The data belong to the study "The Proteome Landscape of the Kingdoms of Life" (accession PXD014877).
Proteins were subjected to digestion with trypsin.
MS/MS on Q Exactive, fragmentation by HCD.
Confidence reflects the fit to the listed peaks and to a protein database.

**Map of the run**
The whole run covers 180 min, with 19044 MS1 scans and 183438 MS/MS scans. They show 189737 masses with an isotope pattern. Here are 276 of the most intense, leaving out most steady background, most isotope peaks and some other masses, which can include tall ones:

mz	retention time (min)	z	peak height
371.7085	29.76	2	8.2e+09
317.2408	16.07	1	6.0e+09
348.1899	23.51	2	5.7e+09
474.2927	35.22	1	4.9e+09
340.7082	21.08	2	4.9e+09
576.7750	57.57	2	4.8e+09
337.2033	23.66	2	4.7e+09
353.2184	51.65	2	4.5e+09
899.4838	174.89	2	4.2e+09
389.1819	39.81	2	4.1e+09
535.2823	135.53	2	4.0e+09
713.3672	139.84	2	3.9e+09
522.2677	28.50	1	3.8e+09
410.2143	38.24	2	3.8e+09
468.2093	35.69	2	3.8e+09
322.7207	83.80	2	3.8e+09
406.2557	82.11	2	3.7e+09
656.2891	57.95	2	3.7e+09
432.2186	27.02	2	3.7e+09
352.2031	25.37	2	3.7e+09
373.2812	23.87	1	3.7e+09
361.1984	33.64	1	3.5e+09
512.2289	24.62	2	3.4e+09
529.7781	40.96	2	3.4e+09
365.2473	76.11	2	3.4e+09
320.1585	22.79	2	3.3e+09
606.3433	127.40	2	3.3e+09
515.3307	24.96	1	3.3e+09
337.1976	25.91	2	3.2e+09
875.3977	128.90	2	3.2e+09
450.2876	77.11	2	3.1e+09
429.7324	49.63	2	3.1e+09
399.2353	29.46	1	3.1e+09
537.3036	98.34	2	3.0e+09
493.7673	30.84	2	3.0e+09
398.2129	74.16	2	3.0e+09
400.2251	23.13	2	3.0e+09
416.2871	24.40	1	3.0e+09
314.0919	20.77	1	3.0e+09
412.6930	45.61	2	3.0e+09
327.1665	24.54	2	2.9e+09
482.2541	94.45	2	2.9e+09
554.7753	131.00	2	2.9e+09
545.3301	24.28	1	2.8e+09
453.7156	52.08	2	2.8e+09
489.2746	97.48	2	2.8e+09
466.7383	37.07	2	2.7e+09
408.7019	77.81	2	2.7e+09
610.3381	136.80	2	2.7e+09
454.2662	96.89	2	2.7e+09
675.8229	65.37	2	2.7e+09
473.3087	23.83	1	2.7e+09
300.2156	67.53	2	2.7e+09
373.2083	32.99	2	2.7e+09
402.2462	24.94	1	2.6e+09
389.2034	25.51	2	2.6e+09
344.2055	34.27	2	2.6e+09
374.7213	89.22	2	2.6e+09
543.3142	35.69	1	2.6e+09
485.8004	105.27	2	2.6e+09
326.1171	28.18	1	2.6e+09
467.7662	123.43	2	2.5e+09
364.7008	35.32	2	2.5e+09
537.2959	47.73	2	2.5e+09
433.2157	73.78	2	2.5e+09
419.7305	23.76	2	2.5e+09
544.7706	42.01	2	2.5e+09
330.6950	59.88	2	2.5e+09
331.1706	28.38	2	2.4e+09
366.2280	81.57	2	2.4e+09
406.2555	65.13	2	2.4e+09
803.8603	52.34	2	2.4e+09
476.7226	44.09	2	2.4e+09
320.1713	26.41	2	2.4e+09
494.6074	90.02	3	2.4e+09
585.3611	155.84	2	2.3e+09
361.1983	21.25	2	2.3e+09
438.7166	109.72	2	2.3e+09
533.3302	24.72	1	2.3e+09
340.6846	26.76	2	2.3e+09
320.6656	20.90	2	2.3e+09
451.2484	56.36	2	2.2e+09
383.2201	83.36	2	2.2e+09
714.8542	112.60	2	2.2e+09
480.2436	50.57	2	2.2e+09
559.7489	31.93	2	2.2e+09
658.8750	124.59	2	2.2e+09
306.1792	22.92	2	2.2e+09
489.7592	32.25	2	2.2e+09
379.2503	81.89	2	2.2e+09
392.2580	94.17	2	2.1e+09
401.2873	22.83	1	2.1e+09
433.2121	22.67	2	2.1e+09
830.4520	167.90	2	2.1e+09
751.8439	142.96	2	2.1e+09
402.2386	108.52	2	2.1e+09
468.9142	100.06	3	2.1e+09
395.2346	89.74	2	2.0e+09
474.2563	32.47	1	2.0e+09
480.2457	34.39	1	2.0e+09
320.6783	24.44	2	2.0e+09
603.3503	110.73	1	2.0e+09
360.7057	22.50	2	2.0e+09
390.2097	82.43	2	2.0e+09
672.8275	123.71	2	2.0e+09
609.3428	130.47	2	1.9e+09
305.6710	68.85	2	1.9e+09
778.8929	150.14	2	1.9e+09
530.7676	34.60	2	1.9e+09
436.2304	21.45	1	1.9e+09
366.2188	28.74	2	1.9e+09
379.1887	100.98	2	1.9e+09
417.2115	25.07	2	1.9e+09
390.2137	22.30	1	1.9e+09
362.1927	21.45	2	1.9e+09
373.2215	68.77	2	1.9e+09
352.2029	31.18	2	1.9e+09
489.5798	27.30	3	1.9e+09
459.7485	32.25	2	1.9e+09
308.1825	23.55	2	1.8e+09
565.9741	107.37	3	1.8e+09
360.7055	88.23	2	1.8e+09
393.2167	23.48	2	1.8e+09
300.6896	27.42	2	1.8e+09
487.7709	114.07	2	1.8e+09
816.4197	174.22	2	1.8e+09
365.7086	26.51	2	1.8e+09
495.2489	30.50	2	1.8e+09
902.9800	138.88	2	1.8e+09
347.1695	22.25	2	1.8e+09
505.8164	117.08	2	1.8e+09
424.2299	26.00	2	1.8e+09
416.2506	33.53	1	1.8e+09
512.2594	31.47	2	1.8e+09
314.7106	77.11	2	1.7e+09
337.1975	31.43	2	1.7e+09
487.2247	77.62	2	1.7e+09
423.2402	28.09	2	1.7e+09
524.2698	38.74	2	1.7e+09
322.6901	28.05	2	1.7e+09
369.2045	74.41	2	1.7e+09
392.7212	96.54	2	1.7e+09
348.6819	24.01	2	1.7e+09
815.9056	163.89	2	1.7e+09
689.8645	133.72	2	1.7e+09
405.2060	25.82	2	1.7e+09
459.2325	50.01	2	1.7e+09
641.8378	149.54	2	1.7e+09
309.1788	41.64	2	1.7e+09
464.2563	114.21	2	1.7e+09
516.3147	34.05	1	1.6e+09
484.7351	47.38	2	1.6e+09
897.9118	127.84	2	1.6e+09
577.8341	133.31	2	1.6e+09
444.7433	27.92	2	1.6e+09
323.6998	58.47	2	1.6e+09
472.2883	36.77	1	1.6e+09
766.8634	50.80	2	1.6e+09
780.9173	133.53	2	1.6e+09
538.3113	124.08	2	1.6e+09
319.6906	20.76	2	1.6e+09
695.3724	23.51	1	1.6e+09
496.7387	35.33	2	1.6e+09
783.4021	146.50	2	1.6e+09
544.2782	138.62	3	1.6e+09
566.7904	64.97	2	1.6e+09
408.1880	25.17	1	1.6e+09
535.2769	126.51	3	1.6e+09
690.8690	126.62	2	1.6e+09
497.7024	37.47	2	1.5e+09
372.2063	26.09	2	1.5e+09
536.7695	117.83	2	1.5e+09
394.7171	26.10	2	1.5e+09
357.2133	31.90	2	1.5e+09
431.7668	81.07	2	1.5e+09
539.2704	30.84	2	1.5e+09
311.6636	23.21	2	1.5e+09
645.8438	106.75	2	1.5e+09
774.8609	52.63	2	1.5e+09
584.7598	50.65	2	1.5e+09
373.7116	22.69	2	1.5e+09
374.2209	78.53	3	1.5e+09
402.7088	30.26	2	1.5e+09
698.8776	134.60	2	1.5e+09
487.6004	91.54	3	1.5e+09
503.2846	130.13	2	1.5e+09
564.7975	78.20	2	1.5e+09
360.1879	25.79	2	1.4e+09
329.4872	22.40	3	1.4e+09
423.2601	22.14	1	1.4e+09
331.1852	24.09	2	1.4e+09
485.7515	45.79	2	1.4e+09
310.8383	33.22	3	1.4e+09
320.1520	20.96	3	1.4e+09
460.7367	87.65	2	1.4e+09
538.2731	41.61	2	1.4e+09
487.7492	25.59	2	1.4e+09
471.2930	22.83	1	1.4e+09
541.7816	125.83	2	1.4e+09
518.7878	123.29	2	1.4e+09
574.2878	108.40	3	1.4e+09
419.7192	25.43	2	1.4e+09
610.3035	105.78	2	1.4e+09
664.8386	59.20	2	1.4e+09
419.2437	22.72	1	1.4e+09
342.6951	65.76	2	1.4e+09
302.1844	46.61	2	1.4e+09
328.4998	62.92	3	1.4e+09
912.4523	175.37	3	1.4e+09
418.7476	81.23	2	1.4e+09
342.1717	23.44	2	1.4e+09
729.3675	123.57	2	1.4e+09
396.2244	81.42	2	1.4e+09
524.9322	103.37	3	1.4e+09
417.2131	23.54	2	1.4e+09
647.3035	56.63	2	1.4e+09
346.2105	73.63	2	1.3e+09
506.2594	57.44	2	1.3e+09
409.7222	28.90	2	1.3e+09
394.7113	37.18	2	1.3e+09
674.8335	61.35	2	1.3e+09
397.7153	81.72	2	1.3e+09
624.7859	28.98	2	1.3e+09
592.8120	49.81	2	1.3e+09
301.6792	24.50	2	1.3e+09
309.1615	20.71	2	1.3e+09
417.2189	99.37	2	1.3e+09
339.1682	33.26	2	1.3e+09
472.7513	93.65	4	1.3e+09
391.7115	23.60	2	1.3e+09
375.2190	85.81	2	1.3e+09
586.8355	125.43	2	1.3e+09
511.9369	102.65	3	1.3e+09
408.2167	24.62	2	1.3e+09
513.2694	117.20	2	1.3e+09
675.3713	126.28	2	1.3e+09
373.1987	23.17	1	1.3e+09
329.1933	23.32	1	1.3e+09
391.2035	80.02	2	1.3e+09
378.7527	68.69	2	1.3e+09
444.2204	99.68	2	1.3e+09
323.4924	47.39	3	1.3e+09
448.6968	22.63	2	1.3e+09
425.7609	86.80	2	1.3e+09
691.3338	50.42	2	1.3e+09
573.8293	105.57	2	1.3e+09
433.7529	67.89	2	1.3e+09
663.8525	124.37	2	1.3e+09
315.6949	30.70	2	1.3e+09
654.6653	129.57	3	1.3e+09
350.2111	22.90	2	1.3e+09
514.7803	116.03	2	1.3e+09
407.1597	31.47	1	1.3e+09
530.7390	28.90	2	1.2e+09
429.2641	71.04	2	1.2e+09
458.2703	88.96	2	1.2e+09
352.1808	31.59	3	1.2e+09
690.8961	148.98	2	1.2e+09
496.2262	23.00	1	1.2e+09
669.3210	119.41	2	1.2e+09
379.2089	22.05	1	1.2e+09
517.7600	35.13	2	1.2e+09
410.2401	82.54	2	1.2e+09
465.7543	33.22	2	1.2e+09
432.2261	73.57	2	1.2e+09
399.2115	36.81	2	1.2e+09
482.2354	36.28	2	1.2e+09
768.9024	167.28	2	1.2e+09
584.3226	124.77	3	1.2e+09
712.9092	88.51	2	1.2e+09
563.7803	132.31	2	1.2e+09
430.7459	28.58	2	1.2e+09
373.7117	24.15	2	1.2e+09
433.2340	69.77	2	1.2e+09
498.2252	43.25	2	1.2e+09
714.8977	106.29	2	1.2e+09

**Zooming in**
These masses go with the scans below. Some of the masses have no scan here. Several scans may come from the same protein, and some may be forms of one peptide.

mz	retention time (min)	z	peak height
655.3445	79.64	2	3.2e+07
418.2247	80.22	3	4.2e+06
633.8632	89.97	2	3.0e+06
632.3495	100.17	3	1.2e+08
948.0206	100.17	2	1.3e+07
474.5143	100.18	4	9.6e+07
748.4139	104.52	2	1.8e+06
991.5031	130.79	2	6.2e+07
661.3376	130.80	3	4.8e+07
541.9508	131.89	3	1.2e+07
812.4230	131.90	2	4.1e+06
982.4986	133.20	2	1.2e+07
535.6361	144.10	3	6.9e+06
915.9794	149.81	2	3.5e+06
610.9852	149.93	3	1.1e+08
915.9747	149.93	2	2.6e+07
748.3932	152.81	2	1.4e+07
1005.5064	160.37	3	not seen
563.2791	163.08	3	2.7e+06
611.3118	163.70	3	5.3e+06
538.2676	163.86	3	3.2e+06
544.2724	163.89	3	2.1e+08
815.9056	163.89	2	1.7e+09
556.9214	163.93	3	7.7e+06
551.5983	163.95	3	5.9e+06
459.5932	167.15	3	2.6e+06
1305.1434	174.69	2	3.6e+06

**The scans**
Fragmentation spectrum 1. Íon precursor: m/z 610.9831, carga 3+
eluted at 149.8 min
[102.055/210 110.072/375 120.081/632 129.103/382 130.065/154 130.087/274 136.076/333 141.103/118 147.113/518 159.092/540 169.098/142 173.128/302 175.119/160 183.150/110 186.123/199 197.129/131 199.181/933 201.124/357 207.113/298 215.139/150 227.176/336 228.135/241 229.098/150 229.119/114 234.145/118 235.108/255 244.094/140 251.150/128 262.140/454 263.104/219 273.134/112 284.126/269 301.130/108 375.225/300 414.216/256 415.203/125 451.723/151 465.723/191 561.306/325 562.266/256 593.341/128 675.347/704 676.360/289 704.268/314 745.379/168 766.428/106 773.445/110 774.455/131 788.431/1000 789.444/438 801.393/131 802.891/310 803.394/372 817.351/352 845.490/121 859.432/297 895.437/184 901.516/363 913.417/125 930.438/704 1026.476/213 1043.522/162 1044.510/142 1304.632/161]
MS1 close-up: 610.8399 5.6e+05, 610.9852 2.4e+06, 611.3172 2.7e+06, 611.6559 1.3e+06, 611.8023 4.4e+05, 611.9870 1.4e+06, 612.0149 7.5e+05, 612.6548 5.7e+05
Possible sequences:
1) ILDK[+57.0215]C[+57.0215]NEIINWLDK 90%
From: Heat shock cognate 71 kDa protein (HSPA8, O73885)
Fragment ions: E immonium at 102.055; y1-H2O+ at 129.103; y1-NH3+ at 130.087; y1+ at 147.113; W immonium at 159.092; a2+ at 199.181; internal-LD-CO at 201.124; b2+ at 227.176; internal-IN at 228.135; internal-LD at 229.119; internal-NE at 244.094; y2+ at 262.140; internal-NW-CO at 273.134; internal-NW at 301.130; y3+ at 375.225; internal-INW at 414.216; b7++ at 465.723; y4+ at 561.306; y5+ at 675.347; y11++ at 745.379; y6+ at 788.431; b6+ at 801.393; y12++ at 802.891; y12++ 13C at 803.394; y13++ at 859.432; y7+ at 901.516; b7-NH3+ at 913.417; b7+ at 930.438; b8+ at 1043.522; y10+ at 1304.632

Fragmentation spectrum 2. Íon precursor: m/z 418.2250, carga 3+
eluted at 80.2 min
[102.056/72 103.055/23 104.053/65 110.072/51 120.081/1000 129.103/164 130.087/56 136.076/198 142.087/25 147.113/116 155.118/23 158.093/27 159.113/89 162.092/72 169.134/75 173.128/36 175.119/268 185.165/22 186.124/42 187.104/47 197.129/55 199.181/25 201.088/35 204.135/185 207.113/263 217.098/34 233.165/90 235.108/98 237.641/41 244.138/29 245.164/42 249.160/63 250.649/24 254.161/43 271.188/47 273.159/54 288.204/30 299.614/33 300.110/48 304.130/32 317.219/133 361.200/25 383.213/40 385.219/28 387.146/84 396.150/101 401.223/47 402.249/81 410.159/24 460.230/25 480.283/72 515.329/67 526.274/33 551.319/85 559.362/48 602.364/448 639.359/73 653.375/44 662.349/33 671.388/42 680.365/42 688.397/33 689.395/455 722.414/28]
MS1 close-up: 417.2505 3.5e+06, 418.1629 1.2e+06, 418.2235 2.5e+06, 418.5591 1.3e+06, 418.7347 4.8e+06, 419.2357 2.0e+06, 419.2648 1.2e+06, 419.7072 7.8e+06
Possible sequences:
1) MKEIAEAYLGK 99%
From: Heat shock cognate 71 kDa protein (HSPA8, O73885) (or a close relative)
Fragment ions: E immonium at 102.056; M immonium at 104.053; y1-H2O+ at 129.103; y1-NH3+ at 130.087; Y immonium at 136.076; y1+ at 147.113; y3++ at 159.113; y2-H2O+ at 186.124; y2+ at 204.135; y3+ at 317.219; y4+ at 480.283; y5+ at 551.319; y6-H2O+ at 662.349; y6+ at 680.365

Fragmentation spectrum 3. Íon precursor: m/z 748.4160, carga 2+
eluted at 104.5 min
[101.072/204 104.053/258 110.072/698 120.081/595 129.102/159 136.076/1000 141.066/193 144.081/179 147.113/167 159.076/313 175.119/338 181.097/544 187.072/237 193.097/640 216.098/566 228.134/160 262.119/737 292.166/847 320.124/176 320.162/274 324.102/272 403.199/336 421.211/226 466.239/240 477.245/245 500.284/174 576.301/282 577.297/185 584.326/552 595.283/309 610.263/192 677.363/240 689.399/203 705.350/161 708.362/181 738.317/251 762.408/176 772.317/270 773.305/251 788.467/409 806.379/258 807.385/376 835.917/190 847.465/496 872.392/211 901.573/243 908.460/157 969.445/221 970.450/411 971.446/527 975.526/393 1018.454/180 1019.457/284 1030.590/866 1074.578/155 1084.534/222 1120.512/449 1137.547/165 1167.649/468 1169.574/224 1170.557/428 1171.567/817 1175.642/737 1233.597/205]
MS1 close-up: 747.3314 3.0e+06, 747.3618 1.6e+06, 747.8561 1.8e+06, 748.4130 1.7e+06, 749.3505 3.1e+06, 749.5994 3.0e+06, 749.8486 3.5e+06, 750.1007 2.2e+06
Possible sequences: none found

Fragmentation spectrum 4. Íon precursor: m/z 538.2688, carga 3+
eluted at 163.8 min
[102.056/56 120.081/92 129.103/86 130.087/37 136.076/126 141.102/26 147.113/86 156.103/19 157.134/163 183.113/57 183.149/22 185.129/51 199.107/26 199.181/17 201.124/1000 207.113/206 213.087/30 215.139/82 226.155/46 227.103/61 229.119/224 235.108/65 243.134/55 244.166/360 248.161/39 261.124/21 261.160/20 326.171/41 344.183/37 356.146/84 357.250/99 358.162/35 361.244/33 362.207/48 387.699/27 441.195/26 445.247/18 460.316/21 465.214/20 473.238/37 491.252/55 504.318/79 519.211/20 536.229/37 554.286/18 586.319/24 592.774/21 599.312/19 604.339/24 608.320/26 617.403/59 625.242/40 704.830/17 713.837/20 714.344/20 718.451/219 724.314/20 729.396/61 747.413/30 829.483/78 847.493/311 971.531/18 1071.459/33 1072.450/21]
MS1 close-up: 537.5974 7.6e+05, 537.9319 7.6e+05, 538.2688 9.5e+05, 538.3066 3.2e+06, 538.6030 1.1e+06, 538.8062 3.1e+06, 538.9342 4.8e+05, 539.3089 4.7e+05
Possible sequences:
1) SFYPEEIS[-18.0106]SMVLTK 35%
2) SFYPEEISS[-18.0106]MVLTK 35%
From: Heat shock cognate 71 kDa protein (HSPA8, O73885) (or a close relative), if the peptide is right
Fragment ions, taking the likeliest candidate: E immonium at 102.056; F immonium at 120.081; y1-H2O+ at 129.103; y1-NH3+ at 130.087; Y immonium at 136.076; y1+ at 147.113; a2+ at 207.113; b2+ at 235.108; y2+ at 248.161; y3+ at 361.244; y4+ at 460.316; y11-H2O++ at 599.312; y11++ at 608.320; y7-H2O+ at 729.396; y7+ at 747.413; y9-H2O+ at 971.531

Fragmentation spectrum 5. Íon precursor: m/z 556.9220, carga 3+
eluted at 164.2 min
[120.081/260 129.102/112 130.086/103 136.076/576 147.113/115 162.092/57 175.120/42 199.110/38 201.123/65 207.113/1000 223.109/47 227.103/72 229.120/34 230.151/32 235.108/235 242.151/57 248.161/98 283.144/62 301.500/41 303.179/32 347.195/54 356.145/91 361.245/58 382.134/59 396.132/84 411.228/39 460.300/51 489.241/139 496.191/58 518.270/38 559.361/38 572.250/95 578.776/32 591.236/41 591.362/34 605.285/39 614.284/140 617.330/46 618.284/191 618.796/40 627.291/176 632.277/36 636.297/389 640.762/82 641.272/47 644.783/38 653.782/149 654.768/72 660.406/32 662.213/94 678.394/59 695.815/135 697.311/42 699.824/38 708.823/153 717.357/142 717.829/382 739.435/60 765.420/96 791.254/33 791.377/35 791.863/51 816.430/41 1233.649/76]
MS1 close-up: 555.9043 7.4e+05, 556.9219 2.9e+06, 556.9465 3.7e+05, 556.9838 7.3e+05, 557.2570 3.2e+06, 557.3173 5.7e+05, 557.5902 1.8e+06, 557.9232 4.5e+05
Possible sequences:
1) SFYPEEISSMVLTK with a calcium ion in place of two protons (+37.947 Da); the site is not settled 90%
From: Heat shock cognate 71 kDa protein (HSPA8, O73885) (or a close relative)
Fragment ions: F immonium at 120.081; y1-H2O+ at 129.102; y1-NH3+ at 130.086; Y immonium at 136.076; y1+ at 147.113; internal-IS at 201.123; a2+ at 207.113; y2-H2O+ at 230.151; b2+ at 235.108; y2+ at 248.161; y3+ at 361.245; y11-H2O++ at 627.291; y11++ at 636.297; b5+ at 662.213; y6+ at 678.394; y12-H2O++ at 708.823; y12++ at 717.829; y7+ at 765.420; b6+ at 791.254

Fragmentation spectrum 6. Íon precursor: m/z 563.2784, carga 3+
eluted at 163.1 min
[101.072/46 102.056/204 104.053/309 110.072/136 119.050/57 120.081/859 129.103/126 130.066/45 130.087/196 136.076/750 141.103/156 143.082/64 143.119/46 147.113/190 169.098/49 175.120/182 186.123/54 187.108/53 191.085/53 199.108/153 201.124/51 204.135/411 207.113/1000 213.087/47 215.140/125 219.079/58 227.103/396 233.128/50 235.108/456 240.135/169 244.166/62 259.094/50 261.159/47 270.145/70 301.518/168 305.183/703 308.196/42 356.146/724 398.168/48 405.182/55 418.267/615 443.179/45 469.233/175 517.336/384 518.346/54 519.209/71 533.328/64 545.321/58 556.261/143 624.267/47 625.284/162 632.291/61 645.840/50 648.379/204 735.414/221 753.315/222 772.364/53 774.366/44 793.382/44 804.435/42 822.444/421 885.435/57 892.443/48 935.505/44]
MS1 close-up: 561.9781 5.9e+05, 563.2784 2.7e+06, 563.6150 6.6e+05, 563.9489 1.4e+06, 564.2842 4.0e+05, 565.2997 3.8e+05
Possible sequences: unidentified

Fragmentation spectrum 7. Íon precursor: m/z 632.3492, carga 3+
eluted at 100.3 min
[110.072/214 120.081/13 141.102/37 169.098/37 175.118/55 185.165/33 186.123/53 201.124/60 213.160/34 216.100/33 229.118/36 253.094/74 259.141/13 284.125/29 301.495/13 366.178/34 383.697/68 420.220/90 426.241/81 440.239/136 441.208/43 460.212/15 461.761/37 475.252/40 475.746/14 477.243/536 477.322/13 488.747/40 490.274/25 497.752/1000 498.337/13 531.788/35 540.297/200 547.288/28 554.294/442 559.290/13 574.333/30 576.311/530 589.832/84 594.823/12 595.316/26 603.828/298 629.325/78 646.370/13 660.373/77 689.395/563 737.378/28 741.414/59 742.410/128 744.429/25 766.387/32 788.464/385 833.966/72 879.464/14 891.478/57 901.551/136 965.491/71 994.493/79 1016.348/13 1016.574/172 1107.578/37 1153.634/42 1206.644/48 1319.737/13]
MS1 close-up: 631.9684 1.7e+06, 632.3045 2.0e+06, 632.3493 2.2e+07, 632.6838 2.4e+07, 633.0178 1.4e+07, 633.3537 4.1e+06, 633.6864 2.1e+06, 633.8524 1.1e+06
Possible sequences:
1) LDK[+57.0215]SQIHDIVLVGGSTR 90%
From: Heat shock cognate 71 kDa protein (HSPA8, O73885)
Fragment ions: H immonium at 110.072; y1+ at 175.118; internal-IV-CO at 185.165; a2+ at 201.124; internal-IV at 213.160; internal-SQ at 216.100; b2+ at 229.118; internal-HD at 253.094; y2-NH3+ at 259.141; internal-IHD at 366.178; y4+ at 420.220; b7++ at 440.239; y5-NH3+ at 460.212; y5+ at 477.243; b8-H2O++ at 488.747; b8++ at 497.752; b9++ at 554.294; y6-NH3+ at 559.290; y6+ at 576.311; b10-H2O++ at 594.823; b10-NH3++ at 595.316; b10++ at 603.828; b5+ at 629.325; b11++ at 660.373; y7+ at 689.395; y14++ at 741.414; b6+ at 742.410; y8+ at 788.464; y15++ at 833.966; b7+ at 879.464; y16++ at 891.478; y9+ at 901.551; b8+ at 994.493; y10+ at 1016.574; b9+ at 1107.578; y11+ at 1153.634; b10+ at 1206.644; b11+ at 1319.737

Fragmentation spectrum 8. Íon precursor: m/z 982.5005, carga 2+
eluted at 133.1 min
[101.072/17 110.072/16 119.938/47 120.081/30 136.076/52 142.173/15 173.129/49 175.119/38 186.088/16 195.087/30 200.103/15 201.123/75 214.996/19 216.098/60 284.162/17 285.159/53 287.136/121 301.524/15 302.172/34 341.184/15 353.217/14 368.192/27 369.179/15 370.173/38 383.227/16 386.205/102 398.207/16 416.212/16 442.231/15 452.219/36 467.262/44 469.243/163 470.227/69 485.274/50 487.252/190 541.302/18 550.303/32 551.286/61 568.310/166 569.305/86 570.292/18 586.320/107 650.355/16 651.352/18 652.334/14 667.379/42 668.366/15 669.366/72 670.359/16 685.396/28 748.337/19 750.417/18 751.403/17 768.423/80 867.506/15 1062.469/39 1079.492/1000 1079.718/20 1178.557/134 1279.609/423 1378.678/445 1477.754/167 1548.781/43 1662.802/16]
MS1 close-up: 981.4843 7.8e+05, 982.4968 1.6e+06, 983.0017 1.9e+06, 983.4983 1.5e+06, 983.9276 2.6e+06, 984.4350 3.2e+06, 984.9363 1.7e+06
Possible sequences:
1) TVTNAVVTVPAYFND[-18.0106]SQR 55%
2) TVTNAVVTVPAYFNDS[-18.0106]QR 30%
From: Heat shock cognate 71 kDa protein (HSPA8, O73885)
Fragment ions, taking the likeliest candidate: Q immonium at 101.072; F immonium at 120.081; Y immonium at 136.076; a2+ at 173.129; y1+ at 175.119; internal-NA at 186.088; b2+ at 201.123; internal-TN at 216.098; b3-H2O+ at 284.162; internal-TNA at 287.136; b3+ at 302.172; internal-VTNA at 386.205; b4-H2O+ at 398.207; b4+ at 416.212; b5-H2O+ at 469.243; b5-NH3+ at 470.227; b5+ at 487.252; b6-H2O+ at 568.310; b6+ at 586.320; b7-H2O+ at 667.379; b7-NH3+ at 668.366; b7+ at 685.396; y6+ at 748.337; b8-H2O+ at 768.423; y9-NH3+ at 1062.469; y9+ at 1079.492; y10+ at 1178.557; y11+ at 1279.609; y12+ at 1378.678; y14+ at 1548.781

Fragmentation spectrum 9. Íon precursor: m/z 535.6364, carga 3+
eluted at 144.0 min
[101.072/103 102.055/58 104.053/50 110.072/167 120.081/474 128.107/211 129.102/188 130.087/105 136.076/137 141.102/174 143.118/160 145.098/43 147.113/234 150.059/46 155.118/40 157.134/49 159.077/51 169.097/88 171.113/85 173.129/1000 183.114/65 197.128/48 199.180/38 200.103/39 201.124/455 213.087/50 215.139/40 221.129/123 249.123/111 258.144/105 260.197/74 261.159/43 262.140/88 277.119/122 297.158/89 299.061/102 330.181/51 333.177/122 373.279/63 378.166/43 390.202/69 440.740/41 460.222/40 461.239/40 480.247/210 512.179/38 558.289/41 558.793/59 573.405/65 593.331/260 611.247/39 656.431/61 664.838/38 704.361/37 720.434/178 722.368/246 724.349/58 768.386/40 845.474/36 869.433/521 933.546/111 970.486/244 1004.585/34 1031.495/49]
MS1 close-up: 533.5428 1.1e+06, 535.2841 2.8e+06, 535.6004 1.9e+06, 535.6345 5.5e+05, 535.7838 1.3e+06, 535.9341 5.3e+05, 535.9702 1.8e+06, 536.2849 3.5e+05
Possible sequences:
1) SLGIETAGGVM[+15.9949]TVLIK 50%
2) SLGLETAGGVM[+15.9949]TVLIK 50%
From: Heat shock cognate 71 kDa protein (HSPA8, O73885) (or a close relative)
Fragment ions, taking the likeliest candidate: E immonium at 102.055; M immonium at 104.053; y1-H2O+ at 129.102; y1-NH3+ at 130.087; y1+ at 147.113; a2+ at 173.129; b2-H2O+ at 183.114; b2+ at 201.124; b3+ at 258.144; y2+ at 260.197; y3+ at 373.279; y6-CH4SO+ at 656.431; y6+ at 720.434; b9-H2O+ at 768.386; y9+ at 933.546; y10+ at 1004.585

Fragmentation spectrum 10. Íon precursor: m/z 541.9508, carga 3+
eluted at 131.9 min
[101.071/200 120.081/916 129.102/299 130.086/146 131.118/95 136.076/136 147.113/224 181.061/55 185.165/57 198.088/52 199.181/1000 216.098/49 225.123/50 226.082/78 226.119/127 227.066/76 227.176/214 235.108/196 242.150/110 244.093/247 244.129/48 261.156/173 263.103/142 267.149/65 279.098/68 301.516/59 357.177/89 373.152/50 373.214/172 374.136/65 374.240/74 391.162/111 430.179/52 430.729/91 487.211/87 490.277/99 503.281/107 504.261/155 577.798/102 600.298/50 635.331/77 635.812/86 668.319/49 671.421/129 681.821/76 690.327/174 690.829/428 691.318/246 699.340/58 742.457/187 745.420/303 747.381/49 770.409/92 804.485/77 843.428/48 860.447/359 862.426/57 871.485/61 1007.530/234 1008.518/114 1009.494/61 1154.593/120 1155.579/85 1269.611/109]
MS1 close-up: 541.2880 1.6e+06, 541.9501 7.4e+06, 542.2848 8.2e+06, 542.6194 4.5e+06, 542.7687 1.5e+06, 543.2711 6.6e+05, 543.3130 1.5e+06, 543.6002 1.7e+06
Possible sequences:
1) LLQDFFNGK[+58.0055]ELNK 70%
From: Heat shock cognate 71 kDa protein (HSPA8, O73885) (or a close relative), if the peptide is right
Fragment ions: Q immonium at 101.071; F immonium at 120.081; y1-H2O+ at 129.102; y1-NH3+ at 130.086; y1+ at 147.113; a2+ at 199.181; internal-QD-CO at 216.098; b2+ at 227.176; internal-DF-CO at 235.108; internal-LQ at 242.150; internal-QD at 244.093; y2-NH3+ at 244.129; y2+ at 261.156; internal-DF at 263.103; internal-LQD at 357.177; y3+ at 374.240; internal-QDF at 391.162; y7++ at 430.729; y4+ at 503.281; y8++ at 504.261; y9++ at 577.798; b5-NH3+ at 600.298; y11-H2O++ at 690.327; y11-NH3++ at 690.829; y11++ at 699.340; b6-NH3+ at 747.381; y7-NH3+ at 843.428; y7+ at 860.447; y9+ at 1154.593; y10+ at 1269.611

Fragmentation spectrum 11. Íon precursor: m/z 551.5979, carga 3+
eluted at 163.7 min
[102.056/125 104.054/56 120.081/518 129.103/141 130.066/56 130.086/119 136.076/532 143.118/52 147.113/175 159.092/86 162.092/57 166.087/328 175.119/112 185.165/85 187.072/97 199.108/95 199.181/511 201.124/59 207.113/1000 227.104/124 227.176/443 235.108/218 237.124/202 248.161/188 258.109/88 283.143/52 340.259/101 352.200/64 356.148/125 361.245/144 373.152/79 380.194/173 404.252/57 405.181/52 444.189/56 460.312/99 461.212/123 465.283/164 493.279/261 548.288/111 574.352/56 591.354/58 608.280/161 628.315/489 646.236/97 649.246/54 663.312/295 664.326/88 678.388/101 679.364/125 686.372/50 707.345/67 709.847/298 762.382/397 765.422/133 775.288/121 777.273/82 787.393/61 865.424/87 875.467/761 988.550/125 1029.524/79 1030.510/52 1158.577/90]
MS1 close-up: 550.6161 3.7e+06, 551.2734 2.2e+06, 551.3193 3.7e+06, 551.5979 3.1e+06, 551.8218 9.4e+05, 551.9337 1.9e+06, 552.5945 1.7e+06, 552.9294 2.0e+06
Compared with scan 5, the neutral mass is about 15.97 Da lighter. Shared peaks include that scan's b2+, y1+, y2+, y3+, y6+ and y7+. Shifted by that mass, divided by the ion's charge: that scan's b6+ to 775.288, y11++ to 628.315, y12++ to 709.847.
Possible sequences:
1) SFYPEEISSMVLTK, carrying a sodium ion in place of a proton (+21.982 Da) at an undetermined site 90%
From: Heat shock cognate 71 kDa protein (HSPA8, O73885) (or a close relative)
Fragment ions: E immonium at 102.056; M immonium at 104.054; F immonium at 120.081; y1-H2O+ at 129.103; y1-NH3+ at 130.086; Y immonium at 136.076; y1+ at 147.113; a2+ at 207.113; b2+ at 235.108; y2+ at 248.161; y3+ at 361.245; internal-SSMV at 405.181; y4+ at 460.312; y5+ at 591.354; y11++ at 628.315; y6+ at 678.388; y12++ at 709.847; y7+ at 765.422; b6+ at 775.288; y9+ at 1029.524; y10+ at 1158.577

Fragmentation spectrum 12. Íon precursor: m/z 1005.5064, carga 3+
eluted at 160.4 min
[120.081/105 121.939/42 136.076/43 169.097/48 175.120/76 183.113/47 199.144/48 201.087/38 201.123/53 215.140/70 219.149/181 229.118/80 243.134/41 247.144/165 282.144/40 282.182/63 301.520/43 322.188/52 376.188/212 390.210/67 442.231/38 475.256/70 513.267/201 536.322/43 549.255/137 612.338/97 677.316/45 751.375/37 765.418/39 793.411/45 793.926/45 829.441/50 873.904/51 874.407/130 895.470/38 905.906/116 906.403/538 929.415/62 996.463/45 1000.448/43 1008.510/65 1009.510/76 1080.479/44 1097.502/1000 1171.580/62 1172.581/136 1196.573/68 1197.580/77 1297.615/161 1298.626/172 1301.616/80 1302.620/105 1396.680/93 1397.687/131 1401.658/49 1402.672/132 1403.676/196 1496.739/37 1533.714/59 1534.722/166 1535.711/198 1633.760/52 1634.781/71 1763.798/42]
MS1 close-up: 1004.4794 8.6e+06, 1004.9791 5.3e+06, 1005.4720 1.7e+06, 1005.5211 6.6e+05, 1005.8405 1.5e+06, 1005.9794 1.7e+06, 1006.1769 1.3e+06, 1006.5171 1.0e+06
Possible sequences:
1) EIAEAYLGK[+58.0055]TVTNAVVTVPAYFNDSQR 35%
From: Heat shock cognate 71 kDa protein (HSPA8, O73885), if the peptide is right
Fragment ions: F immonium at 120.081; Y immonium at 136.076; y1+ at 175.120; a2+ at 215.140; b2+ at 243.134; y3+ at 390.210; y9++ at 549.255; b6+ at 677.316; b14-H2O++ at 751.375; y7+ at 929.415; y8+ at 1000.448; y9-NH3+ at 1080.479; y9+ at 1097.502; y10+ at 1196.573; y10+ 13C at 1197.580; y11+ at 1297.615; y11+ 13C at 1298.626; y12+ at 1396.680; y12+ 13C at 1397.687

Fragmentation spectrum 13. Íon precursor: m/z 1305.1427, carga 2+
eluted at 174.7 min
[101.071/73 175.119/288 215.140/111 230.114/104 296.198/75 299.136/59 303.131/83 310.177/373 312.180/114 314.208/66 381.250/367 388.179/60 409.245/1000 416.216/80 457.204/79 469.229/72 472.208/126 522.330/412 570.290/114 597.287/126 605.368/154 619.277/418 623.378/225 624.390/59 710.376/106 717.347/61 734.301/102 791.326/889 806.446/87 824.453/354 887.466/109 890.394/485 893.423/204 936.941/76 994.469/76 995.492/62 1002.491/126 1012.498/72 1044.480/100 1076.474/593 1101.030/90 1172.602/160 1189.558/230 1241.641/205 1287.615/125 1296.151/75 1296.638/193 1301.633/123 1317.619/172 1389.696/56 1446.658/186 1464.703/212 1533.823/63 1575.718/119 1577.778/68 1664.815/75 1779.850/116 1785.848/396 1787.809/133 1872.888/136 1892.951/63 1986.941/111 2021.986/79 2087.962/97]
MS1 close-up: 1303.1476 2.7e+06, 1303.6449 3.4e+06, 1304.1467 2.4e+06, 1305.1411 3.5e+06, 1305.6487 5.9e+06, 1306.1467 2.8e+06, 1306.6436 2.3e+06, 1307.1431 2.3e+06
Possible sequences:
1) STQASIEIDSLYEGIDFYTSITR 90%
From: Heat shock cognate 71 kDa protein (HSPA8, O73885)
Fragment ions: Q immonium at 101.071; y1+ at 175.119; b3-H2O+ at 299.136; b4+ at 388.179; b5-H2O+ at 457.204; b6-H2O+ at 570.290; b7+ at 717.347; y7+ at 887.466; y8+ at 1002.491; y10+ at 1172.602; p-H2O++ at 1296.151; p-NH3++ at 1296.638; y11+ at 1301.633; y12+ at 1464.703; y13+ at 1577.778; y14+ at 1664.815; y15+ at 1779.850; y16+ at 1892.951; y17+ at 2021.986

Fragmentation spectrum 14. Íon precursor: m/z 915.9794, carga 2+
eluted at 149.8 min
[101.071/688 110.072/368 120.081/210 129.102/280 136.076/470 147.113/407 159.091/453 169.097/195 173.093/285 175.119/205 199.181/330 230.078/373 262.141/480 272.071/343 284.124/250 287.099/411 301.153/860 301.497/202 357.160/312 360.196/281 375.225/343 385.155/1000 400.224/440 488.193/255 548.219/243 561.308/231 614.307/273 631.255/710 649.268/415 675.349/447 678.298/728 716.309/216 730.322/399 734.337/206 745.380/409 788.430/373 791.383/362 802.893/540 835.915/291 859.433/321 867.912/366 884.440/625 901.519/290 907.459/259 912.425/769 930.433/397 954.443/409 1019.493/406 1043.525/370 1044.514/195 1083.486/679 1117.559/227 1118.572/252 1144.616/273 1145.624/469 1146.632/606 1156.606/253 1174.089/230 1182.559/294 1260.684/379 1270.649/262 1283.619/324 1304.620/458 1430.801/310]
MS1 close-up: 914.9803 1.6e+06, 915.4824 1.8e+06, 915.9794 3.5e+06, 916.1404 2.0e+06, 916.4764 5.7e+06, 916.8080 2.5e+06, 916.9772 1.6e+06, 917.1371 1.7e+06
Possible sequences:
1) ILDK[+57.0215]C[+57.0215]NEIINWLDK 40%
From: Heat shock cognate 71 kDa protein (HSPA8, O73885), if the peptide is right
Fragment ions: y1-H2O+ at 129.102; y1+ at 147.113; W immonium at 159.091; a2+ at 199.181; y2+ at 262.141; y3+ at 375.225; y4+ at 561.308; y5+ at 675.349; y11++ at 745.380; y6+ at 788.430; y12++ at 802.893; y13++ at 859.433; y7+ at 901.519; p-NH3++ at 907.459; b7-H2O+ at 912.425; b7+ at 930.433; b8+ at 1043.525; y9+ at 1144.616; b9+ at 1156.606; b10+ at 1270.649; y10+ at 1304.620

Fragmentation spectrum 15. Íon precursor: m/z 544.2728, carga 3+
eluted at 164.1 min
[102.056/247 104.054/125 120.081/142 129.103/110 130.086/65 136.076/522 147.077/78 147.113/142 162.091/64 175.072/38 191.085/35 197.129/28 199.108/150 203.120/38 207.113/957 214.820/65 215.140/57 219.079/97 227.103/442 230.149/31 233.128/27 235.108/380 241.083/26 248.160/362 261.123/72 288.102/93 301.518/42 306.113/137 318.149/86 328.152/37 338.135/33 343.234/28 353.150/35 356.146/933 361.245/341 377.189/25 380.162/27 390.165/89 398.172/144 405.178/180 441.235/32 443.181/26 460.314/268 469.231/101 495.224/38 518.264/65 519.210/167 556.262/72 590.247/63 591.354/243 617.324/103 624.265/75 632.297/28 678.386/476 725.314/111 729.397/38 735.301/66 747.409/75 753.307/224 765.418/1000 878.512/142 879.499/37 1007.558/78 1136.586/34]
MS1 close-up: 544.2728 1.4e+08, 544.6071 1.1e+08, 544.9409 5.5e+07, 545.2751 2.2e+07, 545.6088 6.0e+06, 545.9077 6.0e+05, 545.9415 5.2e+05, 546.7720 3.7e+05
Relative to scan 11, the neutral mass is about 21.98 Da lighter. Shared peaks include scan 11's b2+, y1+, y2+, y3+, y4+, y5+, y6+ and y7+. Shifted by that mass, divided by the ion's charge: that scan's b6+ to 753.307, y10+ to 1136.586, y11++ to 617.324.
Possible sequences:
1) SFYPEEISSMVLTK 99%
From: Heat shock cognate 71 kDa protein (HSPA8, O73885) (or a close relative)
Fragment ions: E immonium at 102.056; M immonium at 104.054; F immonium at 120.081; y1-H2O+ at 129.103; y1-NH3+ at 130.086; Y immonium at 136.076; internal-SS-CO at 147.077; y1+ at 147.113; internal-SS at 175.072; internal-SM-CO at 191.085; internal-LT-H2O at 197.129; internal-PE-CO at 199.108; a2+ at 207.113; internal-LT at 215.140; internal-SM at 219.079; internal-PE at 227.103; y2-H2O+ at 230.149; internal-YP-CO at 233.128; b2+ at 235.108; y2+ at 248.160; internal-YP at 261.123; internal-SSM-H2O at 288.102; internal-SSM at 306.113; internal-SMV at 318.149; internal-PEE-H2O at 338.135; y3-H2O+ at 343.234; internal-PEE at 356.146; y3+ at 361.245; b3-H2O+ at 380.162; internal-YPE at 390.165; b3+ at 398.172; internal-SSMV at 405.178; y4+ at 460.314; internal-PEEI at 469.231; b4+ at 495.224; internal-YPEE at 519.210; internal-PEEIS at 556.262; y5+ at 591.354; y11++ at 617.324; b5+ at 624.265; y6+ at 678.386; a6+ at 725.314; b6-H2O+ at 735.301; y7-H2O+ at 747.409; b6+ at 753.307; y7+ at 765.418; y10+ at 1136.586

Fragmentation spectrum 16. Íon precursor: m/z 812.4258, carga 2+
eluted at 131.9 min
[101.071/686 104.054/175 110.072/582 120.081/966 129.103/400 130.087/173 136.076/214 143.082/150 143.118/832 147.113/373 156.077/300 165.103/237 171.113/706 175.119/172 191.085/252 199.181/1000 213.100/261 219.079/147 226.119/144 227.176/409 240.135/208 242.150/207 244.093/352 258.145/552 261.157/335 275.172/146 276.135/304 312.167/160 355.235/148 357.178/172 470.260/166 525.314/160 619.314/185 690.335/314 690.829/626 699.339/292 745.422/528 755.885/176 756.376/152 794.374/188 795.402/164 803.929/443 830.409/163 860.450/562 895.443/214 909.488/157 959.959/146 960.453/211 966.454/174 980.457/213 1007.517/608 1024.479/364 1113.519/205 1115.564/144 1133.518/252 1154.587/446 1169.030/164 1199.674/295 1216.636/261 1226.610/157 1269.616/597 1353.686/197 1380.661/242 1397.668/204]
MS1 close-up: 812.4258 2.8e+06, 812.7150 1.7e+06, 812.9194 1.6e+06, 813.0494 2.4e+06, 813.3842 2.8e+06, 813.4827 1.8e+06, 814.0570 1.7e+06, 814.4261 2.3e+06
Possible sequences:
1) LLQDFFNGK[+58.0055]ELNK 70%
From: Heat shock cognate 71 kDa protein (HSPA8, O73885) (or a close relative), if the peptide is right
Fragment ions: Q immonium at 101.071; F immonium at 120.081; y1-H2O+ at 129.103; y1-NH3+ at 130.087; y1+ at 147.113; a2+ at 199.181; b2+ at 227.176; y2+ at 261.157; b3+ at 355.235; internal-LQD at 357.178; b4+ at 470.260; y11-H2O++ at 690.335; y11-NH3++ at 690.829; y11++ at 699.339; y12++ at 755.885; y7+ at 860.450; y8+ at 1007.517; y9+ at 1154.587; y10+ at 1269.616; y11+ at 1397.668

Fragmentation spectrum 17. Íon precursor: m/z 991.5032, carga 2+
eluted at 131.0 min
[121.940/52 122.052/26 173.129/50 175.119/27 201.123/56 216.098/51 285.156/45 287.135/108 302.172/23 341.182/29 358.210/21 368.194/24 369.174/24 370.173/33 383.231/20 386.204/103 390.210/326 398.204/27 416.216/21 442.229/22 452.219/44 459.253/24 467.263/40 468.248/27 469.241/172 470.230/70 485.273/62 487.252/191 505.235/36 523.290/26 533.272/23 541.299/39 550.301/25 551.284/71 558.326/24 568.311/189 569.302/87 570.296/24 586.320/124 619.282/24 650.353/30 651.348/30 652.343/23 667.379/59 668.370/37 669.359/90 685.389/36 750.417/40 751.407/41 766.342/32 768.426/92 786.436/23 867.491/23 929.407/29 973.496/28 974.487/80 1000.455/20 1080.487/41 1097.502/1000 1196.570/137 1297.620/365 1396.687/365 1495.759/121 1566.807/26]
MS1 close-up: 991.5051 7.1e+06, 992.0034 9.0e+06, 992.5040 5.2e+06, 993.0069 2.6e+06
Possible sequences:
1) TVTNAVVTVPAYFNDSQR 99%
From: Heat shock cognate 71 kDa protein (HSPA8, O73885)
Fragment ions: a2+ at 173.129; y1+ at 175.119; b2+ at 201.123; internal-TN at 216.098; internal-NAV at 285.156; internal-TNA at 287.135; b3+ at 302.172; internal-VTNA at 386.204; y3+ at 390.210; b4-H2O+ at 398.204; b4+ at 416.216; a5+ at 459.253; b5-H2O+ at 469.241; b5-NH3+ at 470.230; b5+ at 487.252; y4+ at 505.235; a6+ at 558.326; b6-H2O+ at 568.311; b6+ at 586.320; y5+ at 619.282; b7-H2O+ at 667.379; b7+ at 685.389; y6+ at 766.342; b8-H2O+ at 768.426; b8+ at 786.436; b9-H2O+ at 867.491; y7+ at 929.407; y8+ at 1000.455; y9+ at 1097.502; y10+ at 1196.570; y11+ at 1297.620; y12+ at 1396.687; y13+ at 1495.759

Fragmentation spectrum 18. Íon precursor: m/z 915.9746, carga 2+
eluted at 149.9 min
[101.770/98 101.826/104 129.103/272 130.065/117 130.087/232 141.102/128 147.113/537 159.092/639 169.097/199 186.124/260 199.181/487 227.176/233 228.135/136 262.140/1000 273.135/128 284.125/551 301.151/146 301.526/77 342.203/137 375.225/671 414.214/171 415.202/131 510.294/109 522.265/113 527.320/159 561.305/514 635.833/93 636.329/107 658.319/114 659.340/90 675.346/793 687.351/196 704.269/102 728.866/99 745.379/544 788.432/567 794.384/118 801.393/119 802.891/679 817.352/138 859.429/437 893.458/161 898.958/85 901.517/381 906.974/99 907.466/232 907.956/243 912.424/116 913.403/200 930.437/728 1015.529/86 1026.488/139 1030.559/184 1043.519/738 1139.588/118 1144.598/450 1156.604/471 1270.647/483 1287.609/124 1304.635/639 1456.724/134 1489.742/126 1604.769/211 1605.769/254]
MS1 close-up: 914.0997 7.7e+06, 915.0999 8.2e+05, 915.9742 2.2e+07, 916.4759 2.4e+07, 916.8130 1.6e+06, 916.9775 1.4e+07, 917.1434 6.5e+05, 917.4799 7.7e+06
The same neutral mass as scan 1, in a different charge state and at about the same time. The peaks in common include that scan's y4+, y5+, y6+, y7+, y10+, y11++, y12++ and y13++.
Possible sequences:
1) ILDK[+57.0215]C[+57.0215]NEIINWLDK 90%
From: Heat shock cognate 71 kDa protein (HSPA8, O73885)
Fragment ions: y1-H2O+ at 129.103; y1-NH3+ at 130.087; y1+ at 147.113; W immonium at 159.092; a2+ at 199.181; b2+ at 227.176; internal-IN at 228.135; y2+ at 262.140; internal-DK[+57.0215] at 301.151; b3+ at 342.203; y3+ at 375.225; internal-INW at 414.214; b4-NH3+ at 510.294; b8++ at 522.265; b4+ at 527.320; y4+ at 561.305; b10++ at 635.833; y5-NH3+ at 658.319; y5+ at 675.346; b5+ at 687.351; b11++ at 728.866; y11++ at 745.379; y6+ at 788.432; y12-NH3++ at 794.384; b6+ at 801.393; y12++ at 802.891; y13++ at 859.429; y7+ at 901.517; p-H2O++ at 906.974; p-NH3++ at 907.466; b7-H2O+ at 912.424; b7-NH3+ at 913.403; b7+ at 930.437; a8+ at 1015.529; b8-NH3+ at 1026.488; y8+ at 1030.559; b8+ at 1043.519; b9-NH3+ at 1139.588; y9+ at 1144.598; b9+ at 1156.604; b10+ at 1270.647; y10-NH3+ at 1287.609; y10+ at 1304.635; b11+ at 1456.724; y11+ at 1489.742; y12+ at 1604.769; y12+ 13C at 1605.769

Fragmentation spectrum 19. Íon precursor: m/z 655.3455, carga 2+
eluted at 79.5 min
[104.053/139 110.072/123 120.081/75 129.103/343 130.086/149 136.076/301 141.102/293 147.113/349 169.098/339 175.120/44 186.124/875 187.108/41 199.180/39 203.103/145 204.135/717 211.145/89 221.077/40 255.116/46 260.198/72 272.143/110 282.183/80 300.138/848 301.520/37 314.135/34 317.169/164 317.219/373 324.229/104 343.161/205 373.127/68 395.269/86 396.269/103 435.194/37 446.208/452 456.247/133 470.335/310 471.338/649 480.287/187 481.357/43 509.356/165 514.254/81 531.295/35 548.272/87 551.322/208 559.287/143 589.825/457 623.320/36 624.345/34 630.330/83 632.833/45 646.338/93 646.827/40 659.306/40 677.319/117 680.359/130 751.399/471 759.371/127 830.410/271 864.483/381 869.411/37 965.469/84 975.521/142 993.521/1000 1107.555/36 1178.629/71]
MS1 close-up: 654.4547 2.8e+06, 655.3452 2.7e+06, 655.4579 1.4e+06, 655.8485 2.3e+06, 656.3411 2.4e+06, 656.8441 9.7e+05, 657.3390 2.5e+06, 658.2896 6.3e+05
Relative to scan 2, the neutral mass is about 57.02 Da heavier. Shared peaks include that scan's y1+, y2+, y3+, y4+, y5+ and y6+.
Possible sequences:
1) MK[+57.0215]EIAEAYLGK 75%
From: Heat shock cognate 71 kDa protein (HSPA8, O73885) (or a close relative), if the peptide is right
Fragment ions: M immonium at 104.053; y1-H2O+ at 129.103; y1-NH3+ at 130.086; Y immonium at 136.076; y1+ at 147.113; y2-H2O+ at 186.124; y2-NH3+ at 187.108; y2+ at 204.135; b2-NH3+ at 300.138; y3+ at 317.219; b3+ at 446.208; y4+ at 480.287; a4+ at 531.295; y5+ at 551.322; b4+ at 559.287; y10++ at 589.825; b5+ at 630.330; p-H2O++ at 646.338; p-NH3++ at 646.827; y6+ at 680.359; y7+ at 751.399; b6+ at 759.371; b7+ at 830.410; y8+ at 864.483; y9-H2O+ at 975.521; y9+ at 993.521

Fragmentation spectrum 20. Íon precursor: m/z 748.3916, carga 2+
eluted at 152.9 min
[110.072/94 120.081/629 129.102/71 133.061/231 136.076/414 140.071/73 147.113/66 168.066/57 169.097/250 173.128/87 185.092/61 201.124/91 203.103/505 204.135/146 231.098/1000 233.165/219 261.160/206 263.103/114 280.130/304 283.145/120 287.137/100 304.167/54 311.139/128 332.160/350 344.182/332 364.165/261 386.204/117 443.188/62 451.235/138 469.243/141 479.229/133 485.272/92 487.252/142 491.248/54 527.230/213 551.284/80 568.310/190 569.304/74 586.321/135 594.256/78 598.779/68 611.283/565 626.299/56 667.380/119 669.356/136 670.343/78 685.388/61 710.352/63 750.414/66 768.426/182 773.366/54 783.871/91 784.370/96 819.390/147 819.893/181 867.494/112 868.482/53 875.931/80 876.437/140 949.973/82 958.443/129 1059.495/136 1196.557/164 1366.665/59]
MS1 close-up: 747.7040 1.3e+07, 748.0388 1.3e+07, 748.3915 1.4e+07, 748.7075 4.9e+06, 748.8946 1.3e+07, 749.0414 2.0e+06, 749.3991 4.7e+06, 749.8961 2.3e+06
Against scan 17, this peptide measures about 486.22 Da lighter. Recurring here: scan 17's b2+, b5+, b6+ and b7+. Moved by the same mass: that scan's y5+ to 133.061 (y1+ here), y9+ to 611.283 (y5+ here), y10+ to 710.352 (y6+ here).
Possible sequences:
1) TVTNAVVTVPAYFN 99%
From: Heat shock cognate 71 kDa protein (HSPA8, O73885)
Fragment ions: F immonium at 120.081; y1+ at 133.061; Y immonium at 136.076; a2+ at 173.128; b2+ at 201.124; y2-NH3+ at 263.103; y2+ at 280.130; internal-TNA at 287.137; internal-PAY at 332.160; internal-VTNA at 386.204; b5-H2O+ at 469.243; internal-PAYF at 479.229; b5+ at 487.252; b6-H2O+ at 568.310; b6+ at 586.321; y5-NH3+ at 594.256; y5+ at 611.283; b7-H2O+ at 667.380; b7+ at 685.388; y6+ at 710.352; b8-H2O+ at 768.426; b9-H2O+ at 867.494; b9-NH3+ at 868.482

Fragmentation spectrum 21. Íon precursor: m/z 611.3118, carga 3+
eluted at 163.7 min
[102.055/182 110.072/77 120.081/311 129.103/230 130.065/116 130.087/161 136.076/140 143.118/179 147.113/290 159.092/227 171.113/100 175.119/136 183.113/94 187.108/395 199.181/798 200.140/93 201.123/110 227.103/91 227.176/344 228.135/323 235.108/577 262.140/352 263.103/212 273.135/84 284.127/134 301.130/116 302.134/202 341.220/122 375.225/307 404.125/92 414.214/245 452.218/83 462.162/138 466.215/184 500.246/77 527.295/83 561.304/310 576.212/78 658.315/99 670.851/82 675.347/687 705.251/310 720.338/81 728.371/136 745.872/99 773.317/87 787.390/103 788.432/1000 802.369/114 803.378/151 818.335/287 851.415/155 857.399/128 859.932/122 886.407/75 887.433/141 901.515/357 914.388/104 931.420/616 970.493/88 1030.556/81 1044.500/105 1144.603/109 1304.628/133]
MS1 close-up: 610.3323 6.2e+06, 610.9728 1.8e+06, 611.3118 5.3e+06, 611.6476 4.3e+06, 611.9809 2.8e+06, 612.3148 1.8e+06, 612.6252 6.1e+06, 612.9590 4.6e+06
Relative to scan 18, the neutral mass is about 0.98 Da heavier. The peaks in common include scan 18's y3+, y4+, y5+, y6+, y7+, y8+, y9+ and y10+. Moved by the same mass, divided by the ion's charge: scan 18's b7+ to 931.420, b8+ to 1044.500, y11++ to 745.872, y12++ to 803.378, y13++ to 859.932.
Possible sequences:
1) ILDK[+58.0055]C[+57.0215]NEIINWLDK 75%
From: Heat shock cognate 71 kDa protein (HSPA8, O73885), if the peptide is right
Fragment ions: E immonium at 102.055; y1-H2O+ at 129.103; y1-NH3+ at 130.087; y1+ at 147.113; W immonium at 159.092; a2+ at 199.181; internal-IN-CO at 200.140; b2+ at 227.176; internal-IN at 228.135; y2+ at 262.140; internal-NW-CO at 273.135; internal-NW at 301.130; internal-DK[+58.0055] at 302.134; internal-IIN at 341.220; y3+ at 375.225; internal-C[+57.0215]NE at 404.125; internal-INW at 414.214; internal-DK[+58.0055]C[+57.0215] at 462.162; b7++ at 466.215; internal-IINW at 527.295; y4+ at 561.304; internal-DK[+58.0055]C[+57.0215]N at 576.212; y5-NH3+ at 658.315; y5+ at 675.347; y11++ at 745.872; y6+ at 788.432; y12++ at 803.378; y13-NH3++ at 851.415; y13++ at 859.932; y7+ at 901.515; b7-NH3+ at 914.388; b7+ at 931.420; y8+ at 1030.556; b8+ at 1044.500; y9+ at 1144.603; y10+ at 1304.628

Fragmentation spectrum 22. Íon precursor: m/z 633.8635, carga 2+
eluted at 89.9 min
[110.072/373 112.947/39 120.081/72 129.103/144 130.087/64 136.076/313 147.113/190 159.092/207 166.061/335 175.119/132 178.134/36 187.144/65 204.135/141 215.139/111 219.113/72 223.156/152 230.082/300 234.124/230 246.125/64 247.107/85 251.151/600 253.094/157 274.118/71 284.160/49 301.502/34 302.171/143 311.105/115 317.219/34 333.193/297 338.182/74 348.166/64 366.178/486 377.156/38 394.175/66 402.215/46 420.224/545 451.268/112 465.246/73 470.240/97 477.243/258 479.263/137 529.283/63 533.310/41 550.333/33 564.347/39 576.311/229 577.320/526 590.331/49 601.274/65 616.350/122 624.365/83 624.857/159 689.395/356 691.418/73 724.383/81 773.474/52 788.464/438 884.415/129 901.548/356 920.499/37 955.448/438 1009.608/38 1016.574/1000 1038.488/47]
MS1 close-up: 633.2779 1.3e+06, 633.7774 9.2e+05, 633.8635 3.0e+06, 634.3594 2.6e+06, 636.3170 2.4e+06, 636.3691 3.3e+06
Compared with scan 7, the neutral mass is about 628.31 Da lighter. The peaks in common include that scan's y1+, y4+, y5+, y6+, y7+, y8+, y9+ and y10+. Shifted by that mass, divided by the ion's charge: that scan's b7+ to 251.151 (b2+ here), b8+ to 366.178 (b3+ here), b9+ to 479.263 (b4+ here), b11+ to 691.418 (b6+ here), y16++ to 577.320 (y11++ here).
Possible sequences:
1) IHDIVLVGGSTR 55%
2) IHDLVLVGGSTR 40%
From: Heat shock cognate 71 kDa protein (HSPA8, O73885) (or a close relative)
Fragment ions, taking the likeliest candidate: H immonium at 110.072; y1+ at 175.119; a2+ at 223.156; b2+ at 251.151; internal-HD at 253.094; a3+ at 338.182; b3-H2O+ at 348.166; b3+ at 366.178; y4-H2O+ at 402.215; y4+ at 420.224; a4+ at 451.268; internal-HDIV at 465.246; y5+ at 477.243; b4+ at 479.263; y6+ at 576.311; y11++ at 577.320; p-H2O++ at 624.857; y7+ at 689.395; b6+ at 691.418; y8+ at 788.464; y9+ at 901.548; y10+ at 1016.574

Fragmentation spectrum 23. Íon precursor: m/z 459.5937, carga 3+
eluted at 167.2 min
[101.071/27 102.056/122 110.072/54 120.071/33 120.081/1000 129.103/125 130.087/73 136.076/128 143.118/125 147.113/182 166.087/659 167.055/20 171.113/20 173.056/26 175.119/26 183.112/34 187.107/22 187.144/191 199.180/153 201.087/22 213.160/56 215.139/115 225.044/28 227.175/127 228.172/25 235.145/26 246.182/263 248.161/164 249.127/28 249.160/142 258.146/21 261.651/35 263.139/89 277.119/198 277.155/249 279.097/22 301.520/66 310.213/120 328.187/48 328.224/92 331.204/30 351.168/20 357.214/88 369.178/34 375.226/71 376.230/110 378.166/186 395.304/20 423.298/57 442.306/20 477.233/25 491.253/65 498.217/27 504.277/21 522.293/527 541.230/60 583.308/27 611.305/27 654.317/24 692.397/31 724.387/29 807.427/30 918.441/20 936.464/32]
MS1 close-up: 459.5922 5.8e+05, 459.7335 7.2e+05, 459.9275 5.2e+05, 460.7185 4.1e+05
Possible sequences:
1) ILTIEDGIFEVK 99%
From: Heat shock cognate 71 kDa protein (HSPA8, O73885) (or a close relative)
Fragment ions: E immonium at 102.056; F immonium at 120.081; y1-H2O+ at 129.103; y1-NH3+ at 130.087; internal-GI-CO at 143.118; y1+ at 147.113; internal-GI at 171.113; internal-DG at 173.056; internal-LT-CO at 187.144; a2+ at 199.180; internal-LT at 215.139; b2+ at 227.175; y2-H2O+ at 228.172; y2+ at 246.182; y4++ at 261.651; internal-FE at 277.119; b3-H2O+ at 310.213; b3+ at 328.224; y3-H2O+ at 357.214; y3+ at 375.226; b4-H2O+ at 423.298; y4-H2O+ at 504.277; y4+ at 522.293; y6+ at 692.397; b7-H2O+ at 724.387; y7+ at 807.427; y8+ at 936.464

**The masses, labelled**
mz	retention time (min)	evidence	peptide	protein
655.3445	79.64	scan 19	MK[+57.0215]EIAEAYLGK (uncertain)	HSPA8 (or a close relative), if the peptide is right
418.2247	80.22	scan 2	MKEIAEAYLGK	HSPA8 (or a close relative)
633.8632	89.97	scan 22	IHDIVLVGGSTR (I or L uncertain)	HSPA8 (or a close relative)
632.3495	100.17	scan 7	LDK[+57.0215]SQIHDIVLVGGSTR	HSPA8
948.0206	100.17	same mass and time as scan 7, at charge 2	LDK[+57.0215]SQIHDIVLVGGSTR	HSPA8
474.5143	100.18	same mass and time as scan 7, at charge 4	LDK[+57.0215]SQIHDIVLVGGSTR	HSPA8
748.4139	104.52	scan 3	not assigned	-
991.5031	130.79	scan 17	TVTNAVVTVPAYFNDSQR	HSPA8
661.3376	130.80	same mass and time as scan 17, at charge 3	TVTNAVVTVPAYFNDSQR	HSPA8
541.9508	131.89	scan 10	LLQDFFNGK[+58.0055]ELNK (uncertain)	HSPA8 (or a close relative), if the peptide is right
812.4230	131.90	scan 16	LLQDFFNGK[+58.0055]ELNK (uncertain)	HSPA8 (or a close relative), if the peptide is right
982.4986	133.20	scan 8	TVTNAVVTVPAYFND[-18.0106]SQR (site uncertain)	HSPA8
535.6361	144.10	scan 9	SLGIETAGGVM[+15.9949]TVLIK (I or L uncertain)	HSPA8 (or a close relative)
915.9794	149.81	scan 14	ILDK[+57.0215]C[+57.0215]NEIINWLDK (only a guess)	HSPA8, if the peptide is right
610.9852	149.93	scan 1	ILDK[+57.0215]C[+57.0215]NEIINWLDK	HSPA8
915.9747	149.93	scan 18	ILDK[+57.0215]C[+57.0215]NEIINWLDK	HSPA8
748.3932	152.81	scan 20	TVTNAVVTVPAYFN	HSPA8
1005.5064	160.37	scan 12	EIAEAYLGK[+58.0055]TVTNAVVTVPAYFNDSQR (only a guess)	HSPA8, if the peptide is right
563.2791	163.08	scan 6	not assigned	-
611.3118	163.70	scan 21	ILDK[+58.0055]C[+57.0215]NEIINWLDK (uncertain)	HSPA8, if the peptide is right
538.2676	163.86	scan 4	SFYPEEIS[-18.0106]SMVLTK (only a guess)	HSPA8 (or a close relative), if the peptide is right
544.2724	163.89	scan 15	SFYPEEISSMVLTK	HSPA8 (or a close relative)
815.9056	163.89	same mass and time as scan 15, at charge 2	SFYPEEISSMVLTK	HSPA8 (or a close relative)
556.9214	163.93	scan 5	SFYPEEISSMVLTK and a calcium ion in place of two protons (+37.947 Da), position not fixed by the fragments	HSPA8 (or a close relative)
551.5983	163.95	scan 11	SFYPEEISSMVLTK with a sodium ion in place of a proton (+21.982 Da); the site is not settled	HSPA8 (or a close relative)
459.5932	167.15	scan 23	ILTIEDGIFEVK	HSPA8 (or a close relative)
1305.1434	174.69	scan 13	STQASIEIDSLYEGIDFYTSITR	HSPA8

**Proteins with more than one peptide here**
- Scans 1, 2, 5, 7, 8, 9, 11, 13, 15, 17, 18, 20, 22 and 23: 10 peptides of Heat shock cognate 71 kDa protein (HSPA8, O73885). These scans cover residues 113-155, 209-220, 277-299, 326-342, 400-415 and 570-583 of its 646 residues. 5 of the peptides could also come from a close relative. Scans 4, 10, 12, 14, 16, 19 and 21 may belong here too.